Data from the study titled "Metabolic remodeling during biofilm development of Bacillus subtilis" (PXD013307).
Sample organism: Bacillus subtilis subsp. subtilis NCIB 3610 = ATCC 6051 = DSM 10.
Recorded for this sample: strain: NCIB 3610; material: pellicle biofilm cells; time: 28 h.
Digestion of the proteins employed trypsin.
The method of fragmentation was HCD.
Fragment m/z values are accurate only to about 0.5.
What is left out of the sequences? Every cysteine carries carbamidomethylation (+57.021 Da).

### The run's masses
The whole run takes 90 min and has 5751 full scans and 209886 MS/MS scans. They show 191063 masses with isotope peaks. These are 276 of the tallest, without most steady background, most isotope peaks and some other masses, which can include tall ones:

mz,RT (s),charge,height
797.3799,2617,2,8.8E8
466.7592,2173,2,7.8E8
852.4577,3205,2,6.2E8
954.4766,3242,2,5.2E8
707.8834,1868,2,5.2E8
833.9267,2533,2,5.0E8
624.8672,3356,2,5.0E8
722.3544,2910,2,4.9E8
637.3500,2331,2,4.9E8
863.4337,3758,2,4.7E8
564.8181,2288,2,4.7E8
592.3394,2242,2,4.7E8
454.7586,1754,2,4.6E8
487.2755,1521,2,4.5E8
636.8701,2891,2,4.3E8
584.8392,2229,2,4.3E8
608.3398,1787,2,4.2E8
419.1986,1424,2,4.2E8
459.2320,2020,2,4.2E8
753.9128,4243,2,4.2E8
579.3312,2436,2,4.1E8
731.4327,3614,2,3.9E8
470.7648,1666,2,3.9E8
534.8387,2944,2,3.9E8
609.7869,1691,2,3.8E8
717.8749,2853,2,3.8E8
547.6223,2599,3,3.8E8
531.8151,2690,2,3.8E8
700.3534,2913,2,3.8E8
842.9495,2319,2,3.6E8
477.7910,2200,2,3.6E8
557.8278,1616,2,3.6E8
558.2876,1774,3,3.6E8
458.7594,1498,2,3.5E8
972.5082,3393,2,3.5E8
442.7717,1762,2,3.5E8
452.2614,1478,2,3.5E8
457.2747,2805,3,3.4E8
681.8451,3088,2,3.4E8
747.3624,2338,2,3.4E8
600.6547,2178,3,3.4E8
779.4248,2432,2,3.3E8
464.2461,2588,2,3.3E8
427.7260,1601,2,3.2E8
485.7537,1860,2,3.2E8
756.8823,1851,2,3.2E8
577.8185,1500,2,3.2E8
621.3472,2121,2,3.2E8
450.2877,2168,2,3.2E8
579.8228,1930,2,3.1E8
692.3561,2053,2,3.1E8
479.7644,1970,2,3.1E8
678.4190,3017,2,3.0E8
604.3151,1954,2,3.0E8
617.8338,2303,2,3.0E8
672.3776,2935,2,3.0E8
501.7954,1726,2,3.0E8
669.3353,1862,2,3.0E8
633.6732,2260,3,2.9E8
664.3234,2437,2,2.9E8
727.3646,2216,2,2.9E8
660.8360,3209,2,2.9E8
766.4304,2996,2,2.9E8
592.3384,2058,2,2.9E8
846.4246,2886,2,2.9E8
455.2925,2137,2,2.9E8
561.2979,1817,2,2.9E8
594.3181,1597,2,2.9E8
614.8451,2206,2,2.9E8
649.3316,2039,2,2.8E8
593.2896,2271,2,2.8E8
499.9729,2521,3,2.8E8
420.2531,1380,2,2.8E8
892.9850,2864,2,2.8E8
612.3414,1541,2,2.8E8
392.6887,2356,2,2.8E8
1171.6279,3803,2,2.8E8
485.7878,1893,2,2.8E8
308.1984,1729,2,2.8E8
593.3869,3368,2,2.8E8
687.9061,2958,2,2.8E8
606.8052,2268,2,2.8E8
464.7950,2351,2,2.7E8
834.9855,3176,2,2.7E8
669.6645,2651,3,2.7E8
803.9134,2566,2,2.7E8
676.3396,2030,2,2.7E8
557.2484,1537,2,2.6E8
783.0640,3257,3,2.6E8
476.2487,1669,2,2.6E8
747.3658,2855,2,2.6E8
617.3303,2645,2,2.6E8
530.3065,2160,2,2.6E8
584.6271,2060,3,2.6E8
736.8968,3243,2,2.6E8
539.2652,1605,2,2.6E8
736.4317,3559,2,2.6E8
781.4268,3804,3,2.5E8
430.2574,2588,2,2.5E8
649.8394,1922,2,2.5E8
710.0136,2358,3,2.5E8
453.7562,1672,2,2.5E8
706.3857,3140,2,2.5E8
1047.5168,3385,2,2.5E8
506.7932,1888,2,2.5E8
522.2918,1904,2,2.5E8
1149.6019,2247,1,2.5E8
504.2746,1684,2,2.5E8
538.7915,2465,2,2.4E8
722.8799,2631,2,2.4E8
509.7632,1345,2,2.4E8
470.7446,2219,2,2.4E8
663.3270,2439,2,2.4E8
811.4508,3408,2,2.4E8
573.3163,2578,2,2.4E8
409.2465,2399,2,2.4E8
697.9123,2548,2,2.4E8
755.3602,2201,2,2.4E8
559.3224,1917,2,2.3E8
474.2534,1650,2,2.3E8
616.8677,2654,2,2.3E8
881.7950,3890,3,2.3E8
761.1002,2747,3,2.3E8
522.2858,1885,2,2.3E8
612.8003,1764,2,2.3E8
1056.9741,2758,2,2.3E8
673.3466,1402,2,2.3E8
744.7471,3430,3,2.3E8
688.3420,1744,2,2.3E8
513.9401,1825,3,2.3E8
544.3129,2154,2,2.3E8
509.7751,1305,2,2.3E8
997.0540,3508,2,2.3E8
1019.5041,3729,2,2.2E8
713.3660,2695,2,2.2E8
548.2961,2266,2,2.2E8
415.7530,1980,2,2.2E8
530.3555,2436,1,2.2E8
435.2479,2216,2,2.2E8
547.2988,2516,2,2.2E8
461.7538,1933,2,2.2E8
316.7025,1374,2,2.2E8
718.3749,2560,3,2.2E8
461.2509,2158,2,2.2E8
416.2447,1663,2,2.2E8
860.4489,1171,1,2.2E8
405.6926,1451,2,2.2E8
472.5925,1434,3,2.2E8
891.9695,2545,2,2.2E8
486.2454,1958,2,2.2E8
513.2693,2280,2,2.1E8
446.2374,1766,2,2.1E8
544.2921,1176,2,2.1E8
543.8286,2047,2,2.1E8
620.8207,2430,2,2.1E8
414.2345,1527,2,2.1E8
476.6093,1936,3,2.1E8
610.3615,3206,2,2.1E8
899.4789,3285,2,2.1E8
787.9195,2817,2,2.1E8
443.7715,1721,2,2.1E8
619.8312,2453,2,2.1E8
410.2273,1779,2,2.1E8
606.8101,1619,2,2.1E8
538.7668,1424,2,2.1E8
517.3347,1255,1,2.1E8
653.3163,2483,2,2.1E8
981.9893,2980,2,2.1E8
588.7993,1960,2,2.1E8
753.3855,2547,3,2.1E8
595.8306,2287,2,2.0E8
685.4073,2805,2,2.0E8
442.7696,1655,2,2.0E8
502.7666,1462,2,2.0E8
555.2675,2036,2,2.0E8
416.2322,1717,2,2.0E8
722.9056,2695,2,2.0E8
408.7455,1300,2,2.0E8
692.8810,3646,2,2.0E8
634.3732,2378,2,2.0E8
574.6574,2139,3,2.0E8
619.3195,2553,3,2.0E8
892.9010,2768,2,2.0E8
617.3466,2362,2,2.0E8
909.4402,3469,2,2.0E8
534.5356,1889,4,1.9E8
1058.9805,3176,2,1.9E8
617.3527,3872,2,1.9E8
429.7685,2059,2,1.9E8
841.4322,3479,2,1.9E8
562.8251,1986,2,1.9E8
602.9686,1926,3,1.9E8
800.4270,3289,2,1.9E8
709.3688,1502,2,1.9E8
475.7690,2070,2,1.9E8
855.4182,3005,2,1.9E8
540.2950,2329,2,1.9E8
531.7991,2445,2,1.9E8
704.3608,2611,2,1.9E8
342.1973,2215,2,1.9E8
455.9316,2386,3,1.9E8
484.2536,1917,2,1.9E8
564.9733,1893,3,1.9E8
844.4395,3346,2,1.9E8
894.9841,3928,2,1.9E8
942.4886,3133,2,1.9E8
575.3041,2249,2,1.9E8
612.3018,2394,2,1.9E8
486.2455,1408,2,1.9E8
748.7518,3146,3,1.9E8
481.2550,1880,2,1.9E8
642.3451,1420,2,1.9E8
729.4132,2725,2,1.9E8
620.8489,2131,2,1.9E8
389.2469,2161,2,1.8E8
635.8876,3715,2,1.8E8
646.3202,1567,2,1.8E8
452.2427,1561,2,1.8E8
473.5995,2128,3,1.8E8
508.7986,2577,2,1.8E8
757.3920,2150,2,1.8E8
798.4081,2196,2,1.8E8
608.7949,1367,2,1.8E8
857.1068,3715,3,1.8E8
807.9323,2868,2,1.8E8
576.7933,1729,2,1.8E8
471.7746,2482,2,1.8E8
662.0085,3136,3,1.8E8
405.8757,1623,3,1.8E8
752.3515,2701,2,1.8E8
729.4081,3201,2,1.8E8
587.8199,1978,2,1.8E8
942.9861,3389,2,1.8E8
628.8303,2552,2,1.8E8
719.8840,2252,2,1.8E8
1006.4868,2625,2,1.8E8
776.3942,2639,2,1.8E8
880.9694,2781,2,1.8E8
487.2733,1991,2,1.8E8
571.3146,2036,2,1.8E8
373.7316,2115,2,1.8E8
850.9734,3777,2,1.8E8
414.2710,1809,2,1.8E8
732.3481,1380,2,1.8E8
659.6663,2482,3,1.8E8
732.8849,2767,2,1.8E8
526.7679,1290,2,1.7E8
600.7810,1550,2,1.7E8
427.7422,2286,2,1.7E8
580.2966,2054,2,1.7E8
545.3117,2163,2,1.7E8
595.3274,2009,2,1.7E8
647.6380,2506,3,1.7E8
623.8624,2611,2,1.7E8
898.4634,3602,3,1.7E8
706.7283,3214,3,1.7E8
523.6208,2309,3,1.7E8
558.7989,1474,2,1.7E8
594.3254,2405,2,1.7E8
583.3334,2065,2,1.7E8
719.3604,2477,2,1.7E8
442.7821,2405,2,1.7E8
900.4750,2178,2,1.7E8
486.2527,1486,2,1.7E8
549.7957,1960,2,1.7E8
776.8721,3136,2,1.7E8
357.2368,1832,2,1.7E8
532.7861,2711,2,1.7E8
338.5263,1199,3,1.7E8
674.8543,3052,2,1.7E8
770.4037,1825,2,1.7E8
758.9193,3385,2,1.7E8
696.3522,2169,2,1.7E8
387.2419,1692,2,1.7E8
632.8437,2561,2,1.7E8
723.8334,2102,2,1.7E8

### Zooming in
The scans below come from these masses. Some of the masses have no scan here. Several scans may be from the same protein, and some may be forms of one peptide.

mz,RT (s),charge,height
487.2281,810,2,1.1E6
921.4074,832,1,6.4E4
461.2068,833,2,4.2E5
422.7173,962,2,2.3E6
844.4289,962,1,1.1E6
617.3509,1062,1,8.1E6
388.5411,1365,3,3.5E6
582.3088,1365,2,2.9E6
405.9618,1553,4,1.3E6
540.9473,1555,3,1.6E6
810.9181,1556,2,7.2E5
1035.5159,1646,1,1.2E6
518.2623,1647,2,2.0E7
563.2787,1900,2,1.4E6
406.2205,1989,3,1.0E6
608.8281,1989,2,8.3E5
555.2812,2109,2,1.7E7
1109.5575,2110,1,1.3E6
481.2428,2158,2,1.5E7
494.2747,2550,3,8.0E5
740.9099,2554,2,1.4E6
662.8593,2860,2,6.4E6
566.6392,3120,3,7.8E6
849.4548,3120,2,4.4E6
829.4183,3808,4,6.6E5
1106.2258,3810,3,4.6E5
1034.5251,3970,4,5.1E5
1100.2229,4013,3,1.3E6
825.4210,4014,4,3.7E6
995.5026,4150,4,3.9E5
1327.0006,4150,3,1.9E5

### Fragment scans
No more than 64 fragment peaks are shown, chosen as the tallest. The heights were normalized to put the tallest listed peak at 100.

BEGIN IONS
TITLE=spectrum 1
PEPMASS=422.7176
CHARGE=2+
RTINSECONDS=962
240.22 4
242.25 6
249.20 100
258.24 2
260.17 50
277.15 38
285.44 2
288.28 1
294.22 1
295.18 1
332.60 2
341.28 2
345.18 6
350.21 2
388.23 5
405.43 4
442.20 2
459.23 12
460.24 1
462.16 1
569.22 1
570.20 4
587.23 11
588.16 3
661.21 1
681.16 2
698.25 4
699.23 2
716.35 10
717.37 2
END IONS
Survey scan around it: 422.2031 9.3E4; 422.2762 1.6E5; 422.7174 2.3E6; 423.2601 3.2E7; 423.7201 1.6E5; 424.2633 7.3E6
Matched peaks: 345.18 (y3), 459.23 (y4), 587.23 (y5), 716.35 (y6), 442.20 (y4-17), 570.20 (y5-17), 698.25 (y6-18), 240.22 (b3-18), 460.24 (y4 13C), 588.16 (y5 13C), 717.37 (y6 13C)
Proposed peptides:
1) GAEQNGIR, good, 95%

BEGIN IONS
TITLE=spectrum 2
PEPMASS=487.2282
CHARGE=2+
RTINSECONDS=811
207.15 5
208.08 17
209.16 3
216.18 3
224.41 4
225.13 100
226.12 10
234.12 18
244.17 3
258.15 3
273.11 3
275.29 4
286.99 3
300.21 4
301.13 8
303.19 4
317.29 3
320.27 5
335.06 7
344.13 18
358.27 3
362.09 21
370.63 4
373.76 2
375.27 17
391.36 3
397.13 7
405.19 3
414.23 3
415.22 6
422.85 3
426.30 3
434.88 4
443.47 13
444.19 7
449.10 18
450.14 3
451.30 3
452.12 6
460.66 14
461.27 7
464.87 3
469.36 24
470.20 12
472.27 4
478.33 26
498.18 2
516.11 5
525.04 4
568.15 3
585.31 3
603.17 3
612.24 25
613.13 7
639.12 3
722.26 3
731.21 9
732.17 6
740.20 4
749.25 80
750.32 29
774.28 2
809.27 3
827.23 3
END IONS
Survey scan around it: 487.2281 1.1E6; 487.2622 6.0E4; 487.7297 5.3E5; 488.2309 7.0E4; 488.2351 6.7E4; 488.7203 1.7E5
Matched peaks: 234.12 (y2), 335.06 (y3), 449.10 (y4), 612.24 (y5), 749.25 (y6), 375.27 (y6^2), 362.09 (b3), 639.12 (b5), 740.20 (b6), 827.23 (b7), 731.21 (y6-18), 344.13 (b3-18), 722.26 (b6-18), 809.27 (b7-18), 225.13 (b2 or y4^2), 478.33 (precursor-18^2), 450.14 (y4 13C), 613.13 (y5 13C), 750.32 (y6 13C)
Proposed peptides:
1) SHHYNTSK, firm, 99%

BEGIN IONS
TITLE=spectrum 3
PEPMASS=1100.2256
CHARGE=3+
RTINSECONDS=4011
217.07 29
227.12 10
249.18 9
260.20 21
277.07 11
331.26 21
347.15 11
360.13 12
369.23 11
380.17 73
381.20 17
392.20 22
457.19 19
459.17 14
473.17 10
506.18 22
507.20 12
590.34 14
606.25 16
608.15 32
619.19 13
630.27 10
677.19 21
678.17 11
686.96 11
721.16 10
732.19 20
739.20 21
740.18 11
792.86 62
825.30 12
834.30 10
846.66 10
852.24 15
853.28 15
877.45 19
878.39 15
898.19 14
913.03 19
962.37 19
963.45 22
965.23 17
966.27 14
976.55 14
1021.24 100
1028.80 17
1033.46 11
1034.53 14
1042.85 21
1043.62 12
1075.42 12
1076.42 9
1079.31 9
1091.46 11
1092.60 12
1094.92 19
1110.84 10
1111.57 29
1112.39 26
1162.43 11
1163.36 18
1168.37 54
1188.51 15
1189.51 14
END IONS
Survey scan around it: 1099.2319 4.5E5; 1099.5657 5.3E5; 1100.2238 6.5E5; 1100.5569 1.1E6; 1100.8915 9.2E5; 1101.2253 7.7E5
Matched peaks: 260.20 (y2), 331.26 (y3), 459.17 (y4), 606.25 (y5), 877.45 (y8), 976.55 (y9), 1033.46 (y10), 630.27 (y12^2), 1042.85 (y19^2), 217.07 (b2), 380.17 (b3), 608.15 (b5), 739.20 (b6), 792.86 (b13^2), 963.45 (b16^2), 834.30 (b7-18), 381.20 (b3 13C), 740.18 (b6 13C)
Proposed peptides:
1) TDYIDMLLIHRPDPLMDPEGVAEAFQALK, firm, 99%

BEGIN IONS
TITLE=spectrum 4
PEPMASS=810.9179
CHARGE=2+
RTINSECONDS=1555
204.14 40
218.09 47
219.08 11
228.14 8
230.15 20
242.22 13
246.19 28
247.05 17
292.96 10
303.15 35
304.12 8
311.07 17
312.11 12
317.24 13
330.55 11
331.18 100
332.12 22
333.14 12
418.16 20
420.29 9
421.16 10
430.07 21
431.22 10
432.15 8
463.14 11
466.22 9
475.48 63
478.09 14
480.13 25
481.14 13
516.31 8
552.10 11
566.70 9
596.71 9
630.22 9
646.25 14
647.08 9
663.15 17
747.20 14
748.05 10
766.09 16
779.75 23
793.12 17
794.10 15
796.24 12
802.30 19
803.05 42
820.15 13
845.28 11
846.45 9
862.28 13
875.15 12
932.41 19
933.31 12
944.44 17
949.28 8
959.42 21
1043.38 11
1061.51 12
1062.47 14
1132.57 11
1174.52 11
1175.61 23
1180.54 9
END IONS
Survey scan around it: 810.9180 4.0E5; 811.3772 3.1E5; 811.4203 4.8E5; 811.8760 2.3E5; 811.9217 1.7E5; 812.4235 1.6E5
Matched peaks: 480.13 (y4), 862.28 (y7), 949.28 (y8), 475.48 (y8^2), 218.09 (b2), 331.18 (b3), 430.07 (b4), 463.14 (y4-17), 932.41 (y8-17), 1061.51 (y9-17), 1174.52 (y10-17), 303.15 (a3), 933.31 (y8-17 13C)
Proposed peptides:
1) CGIVLESPERPAHR, firm, 99%

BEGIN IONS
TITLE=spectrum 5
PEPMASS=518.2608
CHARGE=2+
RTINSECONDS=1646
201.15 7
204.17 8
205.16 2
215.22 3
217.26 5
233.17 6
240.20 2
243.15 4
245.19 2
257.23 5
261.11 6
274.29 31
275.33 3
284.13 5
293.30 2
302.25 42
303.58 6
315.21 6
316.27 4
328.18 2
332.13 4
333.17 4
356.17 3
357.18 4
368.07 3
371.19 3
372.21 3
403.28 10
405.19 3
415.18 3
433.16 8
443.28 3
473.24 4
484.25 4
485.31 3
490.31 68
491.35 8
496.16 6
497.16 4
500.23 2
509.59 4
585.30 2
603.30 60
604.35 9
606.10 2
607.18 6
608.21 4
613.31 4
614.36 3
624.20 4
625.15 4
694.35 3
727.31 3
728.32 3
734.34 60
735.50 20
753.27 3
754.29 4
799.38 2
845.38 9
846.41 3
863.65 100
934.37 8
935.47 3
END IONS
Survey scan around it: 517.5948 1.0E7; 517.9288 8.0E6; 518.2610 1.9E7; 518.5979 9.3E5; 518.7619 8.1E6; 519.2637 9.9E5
Matched peaks: 274.29 (y2), 403.28 (y3), 490.31 (y4), 603.30 (y5), 734.34 (y6), 863.65 (y7), 934.37 (y8), 302.25 (b3), 433.16 (b4), 257.23 (y2-17), 473.24 (y4-17), 585.30 (y5-18), 845.38 (y7-18), 284.13 (b3-18), 415.18 (b4-18), 491.35 (y4 13C), 604.35 (y5 13C), 735.50 (y6 13C), 935.47 (y8 13C)
Proposed peptides:
1) TAEMISEVR, firm, 99%

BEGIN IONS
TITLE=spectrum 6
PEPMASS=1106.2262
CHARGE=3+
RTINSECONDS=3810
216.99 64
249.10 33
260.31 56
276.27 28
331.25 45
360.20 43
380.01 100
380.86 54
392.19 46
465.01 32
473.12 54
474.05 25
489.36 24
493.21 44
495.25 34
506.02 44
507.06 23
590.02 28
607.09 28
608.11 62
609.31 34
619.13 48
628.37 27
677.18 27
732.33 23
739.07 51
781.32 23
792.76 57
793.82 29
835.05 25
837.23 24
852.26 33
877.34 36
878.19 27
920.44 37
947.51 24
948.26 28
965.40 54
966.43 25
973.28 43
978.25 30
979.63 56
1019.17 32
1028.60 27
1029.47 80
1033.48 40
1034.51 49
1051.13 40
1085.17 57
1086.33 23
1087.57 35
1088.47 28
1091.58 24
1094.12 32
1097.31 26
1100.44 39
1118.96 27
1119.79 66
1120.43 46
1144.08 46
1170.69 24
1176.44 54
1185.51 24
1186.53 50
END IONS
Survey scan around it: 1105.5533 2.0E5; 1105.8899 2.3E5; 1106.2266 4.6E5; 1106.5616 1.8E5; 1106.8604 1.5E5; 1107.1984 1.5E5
Matched peaks: 260.31 (y2), 331.25 (y3), 677.18 (y6), 877.34 (y8), 1033.48 (y10), 1118.96 (y20^2), 216.99 (b2), 380.01 (b3), 493.21 (b4), 608.11 (b5), 739.07 (b6), 852.26 (b7), 965.40 (b8), 1028.60 (b17^2), 837.23 (b22^3), 966.43 (b8 13C)
Proposed peptides:
1) TDYIDMLLIHRPDPLM(+15.99)DPEGVAEAFQALK as its M+2 isotope, firm, 98%

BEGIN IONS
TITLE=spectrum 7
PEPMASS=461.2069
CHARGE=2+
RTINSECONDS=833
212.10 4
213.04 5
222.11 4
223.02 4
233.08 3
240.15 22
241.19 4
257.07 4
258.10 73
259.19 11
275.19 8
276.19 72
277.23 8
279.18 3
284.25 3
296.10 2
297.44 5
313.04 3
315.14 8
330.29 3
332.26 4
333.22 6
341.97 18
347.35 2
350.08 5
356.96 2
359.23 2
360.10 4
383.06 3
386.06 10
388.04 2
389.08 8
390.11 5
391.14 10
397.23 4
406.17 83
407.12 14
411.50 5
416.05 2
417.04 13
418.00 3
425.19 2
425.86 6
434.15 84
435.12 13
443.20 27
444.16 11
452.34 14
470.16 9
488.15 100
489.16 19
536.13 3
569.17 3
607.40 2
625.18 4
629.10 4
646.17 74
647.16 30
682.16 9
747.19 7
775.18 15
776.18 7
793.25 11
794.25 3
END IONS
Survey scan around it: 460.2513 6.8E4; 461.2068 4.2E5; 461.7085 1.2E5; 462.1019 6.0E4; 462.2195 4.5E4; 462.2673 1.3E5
Matched peaks: 276.19 (y2), 391.14 (y3), 488.15 (y4), 625.18 (y5), 682.16 (y6), 240.15 (b2), 434.15 (b4), 646.17 (b6), 775.18 (b7), 258.10 (y2-18), 470.16 (y4-18), 793.25 (y7-17), 222.11 (b2-18), 416.05 (b4-18), 417.04 (b4-17), 629.10 (b6-17), 212.10 (a2), 406.17 (y7^2 or a4), 452.34 (precursor-18^2), 418.00 (b4-17 13C), 435.12 (b4 13C), 489.16 (y4 13C), 647.16 (b6 13C), 776.18 (b7 13C), 794.25 (y7-17 13C)
Proposed peptides:
1) (-17.03)-QQGHPDEK, firm, 99%

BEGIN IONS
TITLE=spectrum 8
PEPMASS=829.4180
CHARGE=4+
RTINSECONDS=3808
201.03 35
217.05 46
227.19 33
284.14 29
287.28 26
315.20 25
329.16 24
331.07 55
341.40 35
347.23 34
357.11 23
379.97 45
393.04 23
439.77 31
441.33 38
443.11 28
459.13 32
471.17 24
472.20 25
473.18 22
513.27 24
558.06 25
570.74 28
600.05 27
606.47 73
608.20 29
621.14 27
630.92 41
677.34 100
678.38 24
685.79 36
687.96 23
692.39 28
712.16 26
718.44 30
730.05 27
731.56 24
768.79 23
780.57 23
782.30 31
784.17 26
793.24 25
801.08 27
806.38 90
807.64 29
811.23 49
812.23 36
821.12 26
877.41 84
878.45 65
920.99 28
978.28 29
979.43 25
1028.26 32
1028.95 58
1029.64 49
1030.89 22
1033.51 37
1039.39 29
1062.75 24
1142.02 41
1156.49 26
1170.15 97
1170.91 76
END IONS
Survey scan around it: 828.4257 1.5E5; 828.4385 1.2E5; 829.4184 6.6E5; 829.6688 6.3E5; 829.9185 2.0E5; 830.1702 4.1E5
Compared with scan 3, the neutral mass is about 15.99 Da heavier. Recurring here: scan 3's b2, b3, b5, y3, y4, y5, y8 and y10.
Matched peaks: 331.07 (y3), 459.13 (y4), 606.47 (y5), 677.34 (y6), 806.38 (y7), 877.41 (y8), 1033.51 (y10), 687.96 (y13^2), 784.17 (y21^3), 217.05 (b2), 379.97 (b3), 608.20 (b5), 1028.95 (b17^2), 718.44 (b18^3), 1142.02 (b19^2), 1170.15 (b20^2), 780.57 (b20^3), 678.38 (y6 13C)
Proposed peptides:
1) TDYIDMLLIHRPDPLM(+15.99)DPEGVAEAFQALK, tentative, 55%
2) TDYIDM(+15.99)LLIHRPDPLMDPEGVAEAFQALK, tentative, 40%

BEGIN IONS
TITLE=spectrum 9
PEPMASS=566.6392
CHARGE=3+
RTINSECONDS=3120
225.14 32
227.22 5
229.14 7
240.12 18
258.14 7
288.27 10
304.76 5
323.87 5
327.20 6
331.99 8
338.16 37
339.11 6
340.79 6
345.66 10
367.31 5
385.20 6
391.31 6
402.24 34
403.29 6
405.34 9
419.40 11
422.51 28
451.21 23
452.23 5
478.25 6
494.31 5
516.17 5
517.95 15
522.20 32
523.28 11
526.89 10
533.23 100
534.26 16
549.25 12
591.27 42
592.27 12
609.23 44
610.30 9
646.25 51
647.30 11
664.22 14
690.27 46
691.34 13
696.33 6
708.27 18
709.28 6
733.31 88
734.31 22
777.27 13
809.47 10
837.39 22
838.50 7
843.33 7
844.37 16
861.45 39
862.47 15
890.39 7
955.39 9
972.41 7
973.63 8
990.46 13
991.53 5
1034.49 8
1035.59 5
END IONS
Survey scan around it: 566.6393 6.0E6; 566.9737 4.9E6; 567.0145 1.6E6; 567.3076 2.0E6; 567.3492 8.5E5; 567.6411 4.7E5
Matched peaks: 288.27 (y2), 402.24 (y3), 533.23 (y4), 646.25 (y5), 323.87 (y5^2), 733.31 (y6), 367.31 (y6^2), 861.45 (y7), 990.46 (y8), 225.14 (b2), 338.16 (b3), 451.21 (b4), 522.20 (b5), 609.23 (b6), 708.27 (b7), 837.39 (b8), 419.40 (b8^2), 526.89 (b10^2), 385.20 (y3-17), 516.17 (y4-17), 844.37 (y7-17), 972.41 (y8-18), 591.27 (b6-18), 345.66 (b7-18^2), 1034.49 (b10-18), 517.95 (b10-18^2), 403.29 (y3 13C), 452.23 (b4 13C), 523.28 (b5 13C), 534.26 (y4 13C), 592.27 (b6-18 13C), 610.30 (b6 13C), 647.30 (y5 13C), 709.28 (b7 13C), 734.31 (y6 13C), 838.50 (b8 13C), 862.47 (y7 13C), 991.53 (y8 13C), 1035.59 (b10-18 13C)
Proposed peptides:
1) SHILASVEQSLMNLR, firm, 99%

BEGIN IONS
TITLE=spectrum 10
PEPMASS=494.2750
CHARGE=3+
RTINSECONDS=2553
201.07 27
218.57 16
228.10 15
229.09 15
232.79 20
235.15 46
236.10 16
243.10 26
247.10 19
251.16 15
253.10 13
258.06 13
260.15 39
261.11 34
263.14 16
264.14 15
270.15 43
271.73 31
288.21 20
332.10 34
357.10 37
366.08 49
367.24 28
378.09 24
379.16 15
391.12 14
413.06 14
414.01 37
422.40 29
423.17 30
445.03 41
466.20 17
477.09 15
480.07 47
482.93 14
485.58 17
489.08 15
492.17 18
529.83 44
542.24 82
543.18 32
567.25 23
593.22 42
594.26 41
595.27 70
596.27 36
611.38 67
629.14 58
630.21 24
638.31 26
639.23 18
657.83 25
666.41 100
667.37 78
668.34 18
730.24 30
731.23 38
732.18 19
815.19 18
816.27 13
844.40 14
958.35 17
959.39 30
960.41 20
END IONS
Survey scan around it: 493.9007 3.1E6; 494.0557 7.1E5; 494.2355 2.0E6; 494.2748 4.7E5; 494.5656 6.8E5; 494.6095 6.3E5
Matched peaks: 261.11 (y3), 332.10 (y4), 542.24 (y6), 271.73 (y6^2), 270.15 (b2), 232.79 (b4^2), 595.27 (b5), 666.41 (b6), 243.10 (y3-18), 253.10 (b2-17), 638.31 (a6), 543.18 (y6 13C), 596.27 (b5 13C)
Proposed peptides:
1) RIPPMAWSPLAGGK, firm, 99%

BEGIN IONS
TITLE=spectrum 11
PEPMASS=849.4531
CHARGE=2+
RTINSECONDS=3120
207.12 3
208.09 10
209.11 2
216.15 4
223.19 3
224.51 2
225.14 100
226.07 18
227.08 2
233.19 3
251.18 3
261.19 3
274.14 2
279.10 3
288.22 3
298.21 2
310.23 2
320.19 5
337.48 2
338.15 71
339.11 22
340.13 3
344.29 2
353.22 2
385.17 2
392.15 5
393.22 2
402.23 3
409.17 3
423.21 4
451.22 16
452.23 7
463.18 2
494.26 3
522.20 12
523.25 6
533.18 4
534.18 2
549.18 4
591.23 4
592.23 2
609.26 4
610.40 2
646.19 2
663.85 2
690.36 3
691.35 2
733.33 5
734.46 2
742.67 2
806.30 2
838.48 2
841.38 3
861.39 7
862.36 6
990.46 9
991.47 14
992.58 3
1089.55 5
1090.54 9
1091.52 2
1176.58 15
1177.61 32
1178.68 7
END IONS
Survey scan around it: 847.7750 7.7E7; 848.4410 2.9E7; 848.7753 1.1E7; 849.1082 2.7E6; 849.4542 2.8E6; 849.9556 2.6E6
Same neutral mass as scan 9, at another charge and at about the same time. The peaks in common include that scan's b6, y2, y3, y4, y5, y6, y7 and y8.
Matched peaks: 288.22 (y2), 402.23 (y3), 533.18 (y4), 646.19 (y5), 733.33 (y6), 861.39 (y7), 990.46 (y8), 1089.55 (y9), 1176.58 (y10), 225.14 (b2), 338.15 (b3), 451.22 (b4), 522.20 (b5), 609.26 (b6), 385.17 (y3-17), 207.12 (b2-18), 208.09 (b2-17), 320.19 (b3-18), 591.23 (b6-18), 690.36 (b7-18), 310.23 (a3), 423.21 (a4), 494.26 (a5), 734.46 (y6 13C)
Proposed peptides:
1) SHILASVEQSLMNLR, firm, 99%

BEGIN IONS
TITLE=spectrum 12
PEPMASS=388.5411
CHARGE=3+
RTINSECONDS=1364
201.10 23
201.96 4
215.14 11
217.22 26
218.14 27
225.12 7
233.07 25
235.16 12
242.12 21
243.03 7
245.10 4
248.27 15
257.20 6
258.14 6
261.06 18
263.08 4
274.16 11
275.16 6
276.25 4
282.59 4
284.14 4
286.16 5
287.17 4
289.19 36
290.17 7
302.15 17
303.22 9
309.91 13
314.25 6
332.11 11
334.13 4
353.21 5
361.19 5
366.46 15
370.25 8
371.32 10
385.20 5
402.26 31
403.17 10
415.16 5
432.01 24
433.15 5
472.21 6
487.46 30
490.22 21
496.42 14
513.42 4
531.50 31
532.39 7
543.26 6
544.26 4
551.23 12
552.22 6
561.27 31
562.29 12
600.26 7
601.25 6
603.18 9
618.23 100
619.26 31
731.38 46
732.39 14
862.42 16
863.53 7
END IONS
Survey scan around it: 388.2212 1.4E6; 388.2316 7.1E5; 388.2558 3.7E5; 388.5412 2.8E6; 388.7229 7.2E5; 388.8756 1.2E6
Compared with scan 5, the neutral mass is about 128.09 Da heavier. Recurring here: that scan's b3. Moved by the same mass: scan 5's y2 to 402.26 (y3 here), y4 to 618.23 (y5 here), y5 to 731.38 (y6 here), y6 to 862.42 (y7 here).
Matched peaks: 303.22 (y2), 402.26 (y3), 618.23 (y5), 309.91 (y5^2), 731.38 (y6), 366.46 (y6^2), 862.42 (y7), 432.01 (y7^2), 496.42 (y8^2), 302.15 (b3), 217.22 (b4^2), 286.16 (y2-17), 385.20 (y3-17), 600.26 (y5-18), 284.14 (b3-18), 415.16 (b4-18), 531.50 (y9^2 or y4), 403.17 (y3 13C), 619.26 (y5 13C), 732.39 (y6 13C), 863.53 (y7 13C)
Proposed peptides:
1) TAEMISEVRK, firm, 99%

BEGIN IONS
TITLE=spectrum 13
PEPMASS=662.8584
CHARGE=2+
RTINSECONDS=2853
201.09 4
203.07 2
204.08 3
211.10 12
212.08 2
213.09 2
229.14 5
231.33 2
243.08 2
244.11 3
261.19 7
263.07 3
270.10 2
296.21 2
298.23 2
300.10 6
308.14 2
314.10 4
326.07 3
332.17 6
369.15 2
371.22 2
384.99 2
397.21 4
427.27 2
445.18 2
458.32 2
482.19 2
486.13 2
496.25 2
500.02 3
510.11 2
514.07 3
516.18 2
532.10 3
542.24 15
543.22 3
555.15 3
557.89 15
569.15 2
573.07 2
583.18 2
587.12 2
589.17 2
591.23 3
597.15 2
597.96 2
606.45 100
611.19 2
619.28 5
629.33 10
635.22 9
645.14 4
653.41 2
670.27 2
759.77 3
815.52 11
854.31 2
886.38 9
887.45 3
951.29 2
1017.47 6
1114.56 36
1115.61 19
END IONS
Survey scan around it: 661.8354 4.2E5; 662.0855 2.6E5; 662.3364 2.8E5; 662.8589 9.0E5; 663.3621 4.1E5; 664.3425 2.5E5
Against scan 10, the neutral mass is about 156.10 Da lighter. The peaks in common include that scan's y3, y4 and y6. Shifted by that mass: that scan's b6 to 510.11 (b5 here).
Matched peaks: 204.08 (y2), 261.19 (y3), 332.17 (y4), 445.18 (y5), 542.24 (y6), 629.33 (y7), 815.52 (y8), 886.38 (y9), 1017.47 (y10), 1114.56 (y11), 557.89 (y11^2), 606.45 (y12^2), 211.10 (b2), 510.11 (b5), 244.11 (y3-17), 314.10 (y4-18), 482.19 (a5), 543.22 (y6 13C), 887.45 (y9 13C), 1115.61 (y11 13C)
Proposed peptides:
1) IPPMAWSPLAGGK, firm, 99%

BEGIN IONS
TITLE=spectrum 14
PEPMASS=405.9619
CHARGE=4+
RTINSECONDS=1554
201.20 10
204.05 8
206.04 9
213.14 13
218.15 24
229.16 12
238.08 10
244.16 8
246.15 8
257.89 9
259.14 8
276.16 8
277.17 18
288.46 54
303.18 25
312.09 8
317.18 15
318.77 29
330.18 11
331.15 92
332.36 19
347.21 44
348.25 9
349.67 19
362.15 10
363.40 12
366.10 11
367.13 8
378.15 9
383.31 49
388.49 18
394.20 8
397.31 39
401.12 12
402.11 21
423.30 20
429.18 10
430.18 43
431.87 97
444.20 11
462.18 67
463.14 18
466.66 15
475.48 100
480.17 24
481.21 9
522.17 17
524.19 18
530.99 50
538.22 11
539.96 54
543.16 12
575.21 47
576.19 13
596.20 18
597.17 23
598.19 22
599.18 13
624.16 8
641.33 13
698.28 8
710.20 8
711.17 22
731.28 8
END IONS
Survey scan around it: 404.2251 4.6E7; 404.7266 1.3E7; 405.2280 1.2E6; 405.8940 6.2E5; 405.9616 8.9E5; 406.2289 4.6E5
Same neutral mass as scan 4, at another charge and at about the same time. The peaks in common include that scan's b2, b3, b4, y4 and y8^2.
Matched peaks: 312.09 (y2), 383.31 (y3), 480.17 (y4), 431.87 (y7^2), 288.46 (y7^3), 475.48 (y8^2), 539.96 (y9^2), 218.15 (b2), 331.15 (b3), 430.18 (b4), 543.16 (b5), 462.18 (y4-18), 303.18 (a3), 463.14 (y4-18 13C), 481.21 (y4 13C)
Proposed peptides:
1) CGIVLESPERPAHR, firm, 99%

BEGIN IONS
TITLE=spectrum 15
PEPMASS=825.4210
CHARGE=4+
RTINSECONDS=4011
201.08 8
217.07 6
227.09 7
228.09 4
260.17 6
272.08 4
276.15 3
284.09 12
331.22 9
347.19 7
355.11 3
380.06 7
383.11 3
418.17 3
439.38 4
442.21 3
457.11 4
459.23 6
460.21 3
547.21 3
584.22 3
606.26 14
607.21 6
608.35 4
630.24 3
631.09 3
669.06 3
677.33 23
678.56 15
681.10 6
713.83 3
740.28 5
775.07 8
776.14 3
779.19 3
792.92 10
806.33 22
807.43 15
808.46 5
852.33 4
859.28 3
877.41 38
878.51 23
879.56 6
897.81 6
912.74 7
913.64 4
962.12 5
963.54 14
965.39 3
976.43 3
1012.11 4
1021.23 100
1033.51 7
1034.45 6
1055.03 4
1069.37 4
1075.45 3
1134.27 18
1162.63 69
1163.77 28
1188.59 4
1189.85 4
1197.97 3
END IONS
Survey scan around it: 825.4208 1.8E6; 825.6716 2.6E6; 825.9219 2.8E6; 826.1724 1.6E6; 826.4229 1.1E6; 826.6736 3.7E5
The same neutral mass as scan 3, at another charge and at about the same time. The peaks in common include scan 3's y2, y3, y4, y5, y8, y9, y10 and y12^2.
Matched peaks: 260.17 (y2), 331.22 (y3), 459.23 (y4), 606.26 (y5), 677.33 (y6), 806.33 (y7), 877.41 (y8), 976.43 (y9), 1033.51 (y10), 1162.63 (y11), 630.24 (y12^2), 217.07 (b2), 380.06 (b3), 852.33 (b7), 965.39 (b8), 775.07 (b20^3), 442.21 (y4-17), 460.21 (y4 13C), 607.21 (y5 13C), 807.43 (y7 13C), 878.51 (y8 13C), 1034.45 (y10 13C), 1163.77 (y11 13C)
Proposed peptides:
1) TDYIDMLLIHRPDPLMDPEGVAEAFQALK, firm, 99%

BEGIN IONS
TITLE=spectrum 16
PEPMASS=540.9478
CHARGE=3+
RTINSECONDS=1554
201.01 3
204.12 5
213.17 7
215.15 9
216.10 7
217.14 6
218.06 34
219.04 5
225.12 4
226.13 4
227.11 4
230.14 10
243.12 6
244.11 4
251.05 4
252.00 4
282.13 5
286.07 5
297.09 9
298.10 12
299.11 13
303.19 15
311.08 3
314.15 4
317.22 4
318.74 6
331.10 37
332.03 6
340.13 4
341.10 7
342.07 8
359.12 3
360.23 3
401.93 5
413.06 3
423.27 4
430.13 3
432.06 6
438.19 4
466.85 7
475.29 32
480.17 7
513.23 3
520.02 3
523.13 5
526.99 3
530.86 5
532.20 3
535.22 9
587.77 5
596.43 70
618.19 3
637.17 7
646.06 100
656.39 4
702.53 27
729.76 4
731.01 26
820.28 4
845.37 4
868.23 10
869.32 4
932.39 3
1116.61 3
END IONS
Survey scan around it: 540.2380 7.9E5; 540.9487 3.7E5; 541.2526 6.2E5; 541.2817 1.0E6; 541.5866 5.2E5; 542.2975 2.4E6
The same neutral mass as scan 4, in a different charge state and at about the same time. The peaks in common include that scan's b2, b3, b4, y4 and y8^2.
Matched peaks: 480.17 (y4), 475.29 (y8^2), 596.43 (y10^2), 646.06 (y11^2), 702.53 (y12^2), 731.01 (y13^2), 218.06 (b2), 331.10 (b3), 430.13 (b4), 303.19 (a3), 535.22 (precursor-18^3)
Proposed peptides:
1) CGIVLESPERPAHR, firm, 99%

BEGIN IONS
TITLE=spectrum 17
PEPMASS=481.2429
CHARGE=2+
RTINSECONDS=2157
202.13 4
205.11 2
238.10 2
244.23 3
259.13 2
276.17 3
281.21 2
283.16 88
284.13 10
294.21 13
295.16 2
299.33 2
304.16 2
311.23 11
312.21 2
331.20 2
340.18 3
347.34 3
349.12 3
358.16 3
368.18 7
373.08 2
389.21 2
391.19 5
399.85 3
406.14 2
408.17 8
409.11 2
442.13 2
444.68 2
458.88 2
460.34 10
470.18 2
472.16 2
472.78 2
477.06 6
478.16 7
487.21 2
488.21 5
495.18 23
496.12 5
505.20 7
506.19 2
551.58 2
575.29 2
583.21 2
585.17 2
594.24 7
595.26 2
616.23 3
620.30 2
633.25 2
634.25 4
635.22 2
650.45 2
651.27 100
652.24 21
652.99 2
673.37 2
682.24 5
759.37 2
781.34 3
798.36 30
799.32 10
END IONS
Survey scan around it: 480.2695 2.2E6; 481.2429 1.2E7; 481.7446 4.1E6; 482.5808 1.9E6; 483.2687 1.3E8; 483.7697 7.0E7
Matched peaks: 294.21 (y2), 408.17 (y3), 495.18 (y4), 594.24 (y5), 651.27 (y6), 798.36 (y7), 311.23 (b2), 368.18 (b3), 276.17 (y2-18), 478.16 (y4-17), 633.25 (y6-18), 634.25 (y6-17), 781.34 (y7-17), 283.16 (a2), 340.18 (a3), 409.11 (y3 13C), 496.12 (y4 13C), 595.26 (y5 13C), 635.22 (y6-17 13C), 652.24 (y6 13C), 799.32 (y7 13C)
Proposed peptides:
1) YFGVSNFK, firm, 99%

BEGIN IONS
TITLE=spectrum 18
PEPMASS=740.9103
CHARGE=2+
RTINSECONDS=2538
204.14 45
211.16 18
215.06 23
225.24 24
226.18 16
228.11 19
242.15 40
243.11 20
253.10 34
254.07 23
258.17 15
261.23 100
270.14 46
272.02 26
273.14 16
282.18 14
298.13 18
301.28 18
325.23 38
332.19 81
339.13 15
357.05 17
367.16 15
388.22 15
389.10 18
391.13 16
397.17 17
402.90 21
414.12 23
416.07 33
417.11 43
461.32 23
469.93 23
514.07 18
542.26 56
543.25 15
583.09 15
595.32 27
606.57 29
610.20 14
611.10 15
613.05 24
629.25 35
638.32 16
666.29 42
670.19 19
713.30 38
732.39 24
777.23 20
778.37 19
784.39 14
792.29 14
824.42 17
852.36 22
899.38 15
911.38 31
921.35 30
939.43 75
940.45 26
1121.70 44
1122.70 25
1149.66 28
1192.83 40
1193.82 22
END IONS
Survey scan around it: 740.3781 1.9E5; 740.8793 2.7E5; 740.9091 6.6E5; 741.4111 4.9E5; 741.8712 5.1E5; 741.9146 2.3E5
The same neutral mass as scan 10, in a different charge state and at about the same time. The peaks in common include scan 10's b2, b5, b6, y3, y4 and y6.
Matched peaks: 204.14 (y2), 261.23 (y3), 332.19 (y4), 542.26 (y6), 629.25 (y7), 606.57 (y12^2), 270.14 (b2), 367.16 (b3), 595.32 (b5), 666.29 (b6), 852.36 (b7), 939.43 (b8), 1149.66 (b10), 253.10 (b2-17), 242.15 (a2), 339.13 (a3), 638.32 (a6), 824.42 (a7), 543.25 (y6 13C), 940.45 (b8 13C)
Proposed peptides:
1) RIPPMAWSPLAGGK, firm, 99%

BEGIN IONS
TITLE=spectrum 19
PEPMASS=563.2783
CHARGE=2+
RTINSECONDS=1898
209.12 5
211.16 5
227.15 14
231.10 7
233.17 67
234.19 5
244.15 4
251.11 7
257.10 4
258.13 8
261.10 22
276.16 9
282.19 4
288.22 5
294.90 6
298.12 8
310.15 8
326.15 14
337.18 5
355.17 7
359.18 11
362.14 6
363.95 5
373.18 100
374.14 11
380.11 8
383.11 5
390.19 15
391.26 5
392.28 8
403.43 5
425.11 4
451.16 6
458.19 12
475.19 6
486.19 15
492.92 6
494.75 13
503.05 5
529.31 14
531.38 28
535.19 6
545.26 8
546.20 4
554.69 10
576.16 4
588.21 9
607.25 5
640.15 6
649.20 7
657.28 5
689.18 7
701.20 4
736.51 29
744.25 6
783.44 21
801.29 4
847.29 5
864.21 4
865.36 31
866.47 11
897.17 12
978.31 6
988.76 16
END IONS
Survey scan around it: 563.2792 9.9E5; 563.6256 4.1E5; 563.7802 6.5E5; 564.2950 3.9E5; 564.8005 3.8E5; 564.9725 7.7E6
Matched peaks: 276.16 (y2), 373.18 (y3), 486.19 (y4), 736.51 (y6), 865.36 (y7), 261.10 (b2), 390.19 (b3), 640.15 (b5), 258.13 (y2-18), 355.17 (y3-18), 233.17 (a2), 362.14 (a3), 374.14 (y3 13C), 391.26 (b3 13C), 866.47 (y7 13C)
Proposed peptides:
1) M(+15.99)LESYLPEK, firm, 99%

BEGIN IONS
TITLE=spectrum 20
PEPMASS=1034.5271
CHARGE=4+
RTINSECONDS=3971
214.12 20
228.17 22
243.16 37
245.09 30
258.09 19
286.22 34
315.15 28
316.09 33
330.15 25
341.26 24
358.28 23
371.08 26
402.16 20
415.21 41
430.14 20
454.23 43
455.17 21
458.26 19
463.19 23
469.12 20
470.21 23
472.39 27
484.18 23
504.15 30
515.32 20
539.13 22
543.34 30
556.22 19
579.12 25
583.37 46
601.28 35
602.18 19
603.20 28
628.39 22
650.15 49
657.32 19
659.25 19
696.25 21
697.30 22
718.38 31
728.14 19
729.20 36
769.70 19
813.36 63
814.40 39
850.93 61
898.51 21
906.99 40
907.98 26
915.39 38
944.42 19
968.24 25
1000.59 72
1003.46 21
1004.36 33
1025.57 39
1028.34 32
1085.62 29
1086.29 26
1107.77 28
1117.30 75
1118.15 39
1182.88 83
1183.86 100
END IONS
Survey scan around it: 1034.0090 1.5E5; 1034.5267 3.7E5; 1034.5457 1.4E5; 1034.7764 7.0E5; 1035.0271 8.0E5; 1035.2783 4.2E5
Matched peaks: 504.15 (y5), 603.20 (y6), 813.36 (y8), 718.38 (y14^2), 906.99 (y17^2), 1117.30 (y20^2), 1182.88 (y21^2), 286.22 (b3), 415.21 (b4), 601.28 (b6), 729.20 (b7), 915.39 (b9), 1028.34 (b10), 1085.62 (b11), 430.14 (y4-17), 484.18 (b5-18), 258.09 (a3), 814.40 (y8 13C)
Proposed peptides:
1) TALESVQGEIGAASLDEVMYAWLYTHPAGIM(+15.99)PIVGSGKR as its M+1 isotope, good, 90%

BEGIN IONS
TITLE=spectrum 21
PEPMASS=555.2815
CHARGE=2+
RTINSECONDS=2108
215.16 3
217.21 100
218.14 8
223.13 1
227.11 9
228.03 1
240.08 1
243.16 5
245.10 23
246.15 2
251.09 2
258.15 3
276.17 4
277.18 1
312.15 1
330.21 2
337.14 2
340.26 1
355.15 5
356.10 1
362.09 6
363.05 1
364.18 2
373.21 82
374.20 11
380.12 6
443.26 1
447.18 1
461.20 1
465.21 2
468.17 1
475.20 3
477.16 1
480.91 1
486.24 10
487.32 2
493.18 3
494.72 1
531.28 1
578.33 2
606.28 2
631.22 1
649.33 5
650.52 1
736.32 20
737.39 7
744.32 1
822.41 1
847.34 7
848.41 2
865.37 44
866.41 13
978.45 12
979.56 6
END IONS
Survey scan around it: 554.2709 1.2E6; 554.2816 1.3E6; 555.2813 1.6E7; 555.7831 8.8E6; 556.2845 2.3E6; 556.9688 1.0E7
Relative to scan 19, the neutral mass is about 15.99 Da lighter. Shared peaks include that scan's y2, y3, y4, y6 and y7. Moved by the same mass: that scan's b2 to 245.10.
Matched peaks: 276.17 (y2), 373.21 (y3), 486.24 (y4), 649.33 (y5), 736.32 (y6), 865.37 (y7), 978.45 (y8), 245.10 (b2), 258.15 (y2-18), 355.15 (y3-18), 847.34 (y7-18), 227.11 (b2-18), 217.21 (a2), 487.32 (y4 13C), 650.52 (y5 13C), 866.41 (y7 13C), 979.56 (y8 13C)
Proposed peptides:
1) MLESYLPEK, firm, 99%

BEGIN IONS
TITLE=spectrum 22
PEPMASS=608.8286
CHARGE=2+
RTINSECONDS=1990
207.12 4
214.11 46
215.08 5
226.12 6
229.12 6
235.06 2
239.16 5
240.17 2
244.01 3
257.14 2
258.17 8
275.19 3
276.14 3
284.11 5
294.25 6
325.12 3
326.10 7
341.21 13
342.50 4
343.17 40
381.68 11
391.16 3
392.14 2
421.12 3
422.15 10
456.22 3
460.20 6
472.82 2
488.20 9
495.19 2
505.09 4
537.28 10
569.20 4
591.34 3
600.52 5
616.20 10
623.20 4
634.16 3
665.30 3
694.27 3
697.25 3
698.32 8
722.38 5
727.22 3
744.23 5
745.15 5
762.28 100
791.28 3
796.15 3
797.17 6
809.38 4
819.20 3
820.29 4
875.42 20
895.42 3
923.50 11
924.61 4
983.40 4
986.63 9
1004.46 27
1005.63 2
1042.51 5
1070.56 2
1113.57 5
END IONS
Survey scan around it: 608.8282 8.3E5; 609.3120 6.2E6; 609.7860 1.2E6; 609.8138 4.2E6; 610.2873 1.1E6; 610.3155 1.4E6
Compared with scan 17, this peptide measures about 255.17 Da heavier. Recurring here: scan 17's y2 and y4. Shifted by that mass: scan 17's b3 to 623.20 (b5 here).
Matched peaks: 294.25 (y2), 495.19 (y4), 623.20 (b5), 722.38 (b6), 809.38 (b7), 923.50 (b8), 1070.56 (b9), 276.14 (y2-18), 239.16 (b2-17), 924.61 (b8 13C)
Proposed peptides:
1) VRYFGVSNFK, good, 90%

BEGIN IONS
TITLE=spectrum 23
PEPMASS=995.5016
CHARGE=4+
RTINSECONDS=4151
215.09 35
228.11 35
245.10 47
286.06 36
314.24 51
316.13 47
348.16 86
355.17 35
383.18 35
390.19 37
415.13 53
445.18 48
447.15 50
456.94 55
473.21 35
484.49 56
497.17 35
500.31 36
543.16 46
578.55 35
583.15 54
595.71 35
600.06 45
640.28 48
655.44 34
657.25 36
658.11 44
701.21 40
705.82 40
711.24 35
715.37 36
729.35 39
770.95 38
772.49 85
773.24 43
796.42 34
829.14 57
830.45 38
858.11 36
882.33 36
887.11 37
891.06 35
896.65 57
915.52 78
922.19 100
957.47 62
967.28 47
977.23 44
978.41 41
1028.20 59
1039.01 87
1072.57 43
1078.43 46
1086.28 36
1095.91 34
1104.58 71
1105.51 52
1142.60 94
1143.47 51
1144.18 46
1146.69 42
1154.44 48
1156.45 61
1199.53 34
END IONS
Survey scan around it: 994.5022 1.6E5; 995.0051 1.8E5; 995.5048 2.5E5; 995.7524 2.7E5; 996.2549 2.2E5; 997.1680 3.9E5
Matched peaks: 348.16 (y4), 447.15 (y5), 657.25 (y7), 1142.60 (y12), 1039.01 (y19^2), 1104.58 (y20^2), 1154.44 (y21^2), 286.06 (b3), 415.13 (b4), 729.35 (b7), 1156.45 (b12), 1143.47 (y12 13C)
Proposed peptides:
1) TALESVQGEIGAASLDEVMYAWLYTHPAGIM(+15.99)PIVGSGK as its M+1 isotope, good, 90%

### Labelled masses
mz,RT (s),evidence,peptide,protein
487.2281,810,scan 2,SHHYNTSK,ycsN
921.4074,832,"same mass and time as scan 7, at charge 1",(-17.03)-QQGHPDEK,dapB
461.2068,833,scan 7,(-17.03)-QQGHPDEK,dapB
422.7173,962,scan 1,GAEQNGIR,dapB
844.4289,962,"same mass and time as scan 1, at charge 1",GAEQNGIR,dapB
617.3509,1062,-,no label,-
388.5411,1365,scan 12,TAEMISEVRK,dapB
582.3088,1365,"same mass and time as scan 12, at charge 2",TAEMISEVRK,dapB
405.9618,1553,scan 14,CGIVLESPERPAHR,ycsN
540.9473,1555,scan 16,CGIVLESPERPAHR,ycsN
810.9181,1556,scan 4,CGIVLESPERPAHR,ycsN
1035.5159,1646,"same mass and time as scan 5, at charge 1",TAEMISEVR,dapB
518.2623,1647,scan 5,TAEMISEVR,dapB
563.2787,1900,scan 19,M(+15.99)LESYLPEK,ycsN
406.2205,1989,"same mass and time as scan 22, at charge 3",VRYFGVSNFK,ycsN
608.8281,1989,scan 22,VRYFGVSNFK,ycsN
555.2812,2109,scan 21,MLESYLPEK,ycsN
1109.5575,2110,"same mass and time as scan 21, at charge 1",MLESYLPEK,ycsN
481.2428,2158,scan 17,YFGVSNFK,ycsN
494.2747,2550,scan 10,RIPPMAWSPLAGGK,ycsN
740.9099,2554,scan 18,RIPPMAWSPLAGGK,ycsN
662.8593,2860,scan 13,IPPMAWSPLAGGK,ycsN
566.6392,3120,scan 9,SHILASVEQSLMNLR,ycsN
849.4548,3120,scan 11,SHILASVEQSLMNLR,ycsN
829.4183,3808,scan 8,TDYIDMLLIHRPDPLM(+15.99)DPEGVAEAFQALK (site uncertain),ycsN
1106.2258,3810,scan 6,TDYIDMLLIHRPDPLM(+15.99)DPEGVAEAFQALK as its M+2 isotope,ycsN
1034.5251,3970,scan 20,TALESVQGEIGAASLDEVMYAWLYTHPAGIM(+15.99)PIVGSGKR as its M+1 isotope,ycsN
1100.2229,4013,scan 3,TDYIDMLLIHRPDPLMDPEGVAEAFQALK,ycsN
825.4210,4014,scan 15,TDYIDMLLIHRPDPLMDPEGVAEAFQALK,ycsN
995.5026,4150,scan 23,TALESVQGEIGAASLDEVMYAWLYTHPAGIM(+15.99)PIVGSGK as its M+1 isotope,ycsN
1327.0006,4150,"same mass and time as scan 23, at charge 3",TALESVQGEIGAASLDEVMYAWLYTHPAGIM(+15.99)PIVGSGK as its M+1 isotope,ycsN

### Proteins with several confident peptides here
- Scans 1, 5, 7 and 12: 4 peptides of 4-hydroxy-tetrahydrodipicolinate reductase (dapB, P42976). These scans cover residues 171-180, 183-190 and 198-205 of its 267 residues.
- Scans 2, 3, 4, 6, 8, 9, 10, 11, 13, 14, 15, 16, 17, 18, 19, 20, 21, 22 and 23: 11 peptides of Uncharacterized oxidoreductase YcsN (ycsN, P42972). These scans cover residues 82-147, 152-161, 167-175, 203-216 and 230-268 of its 300 residues.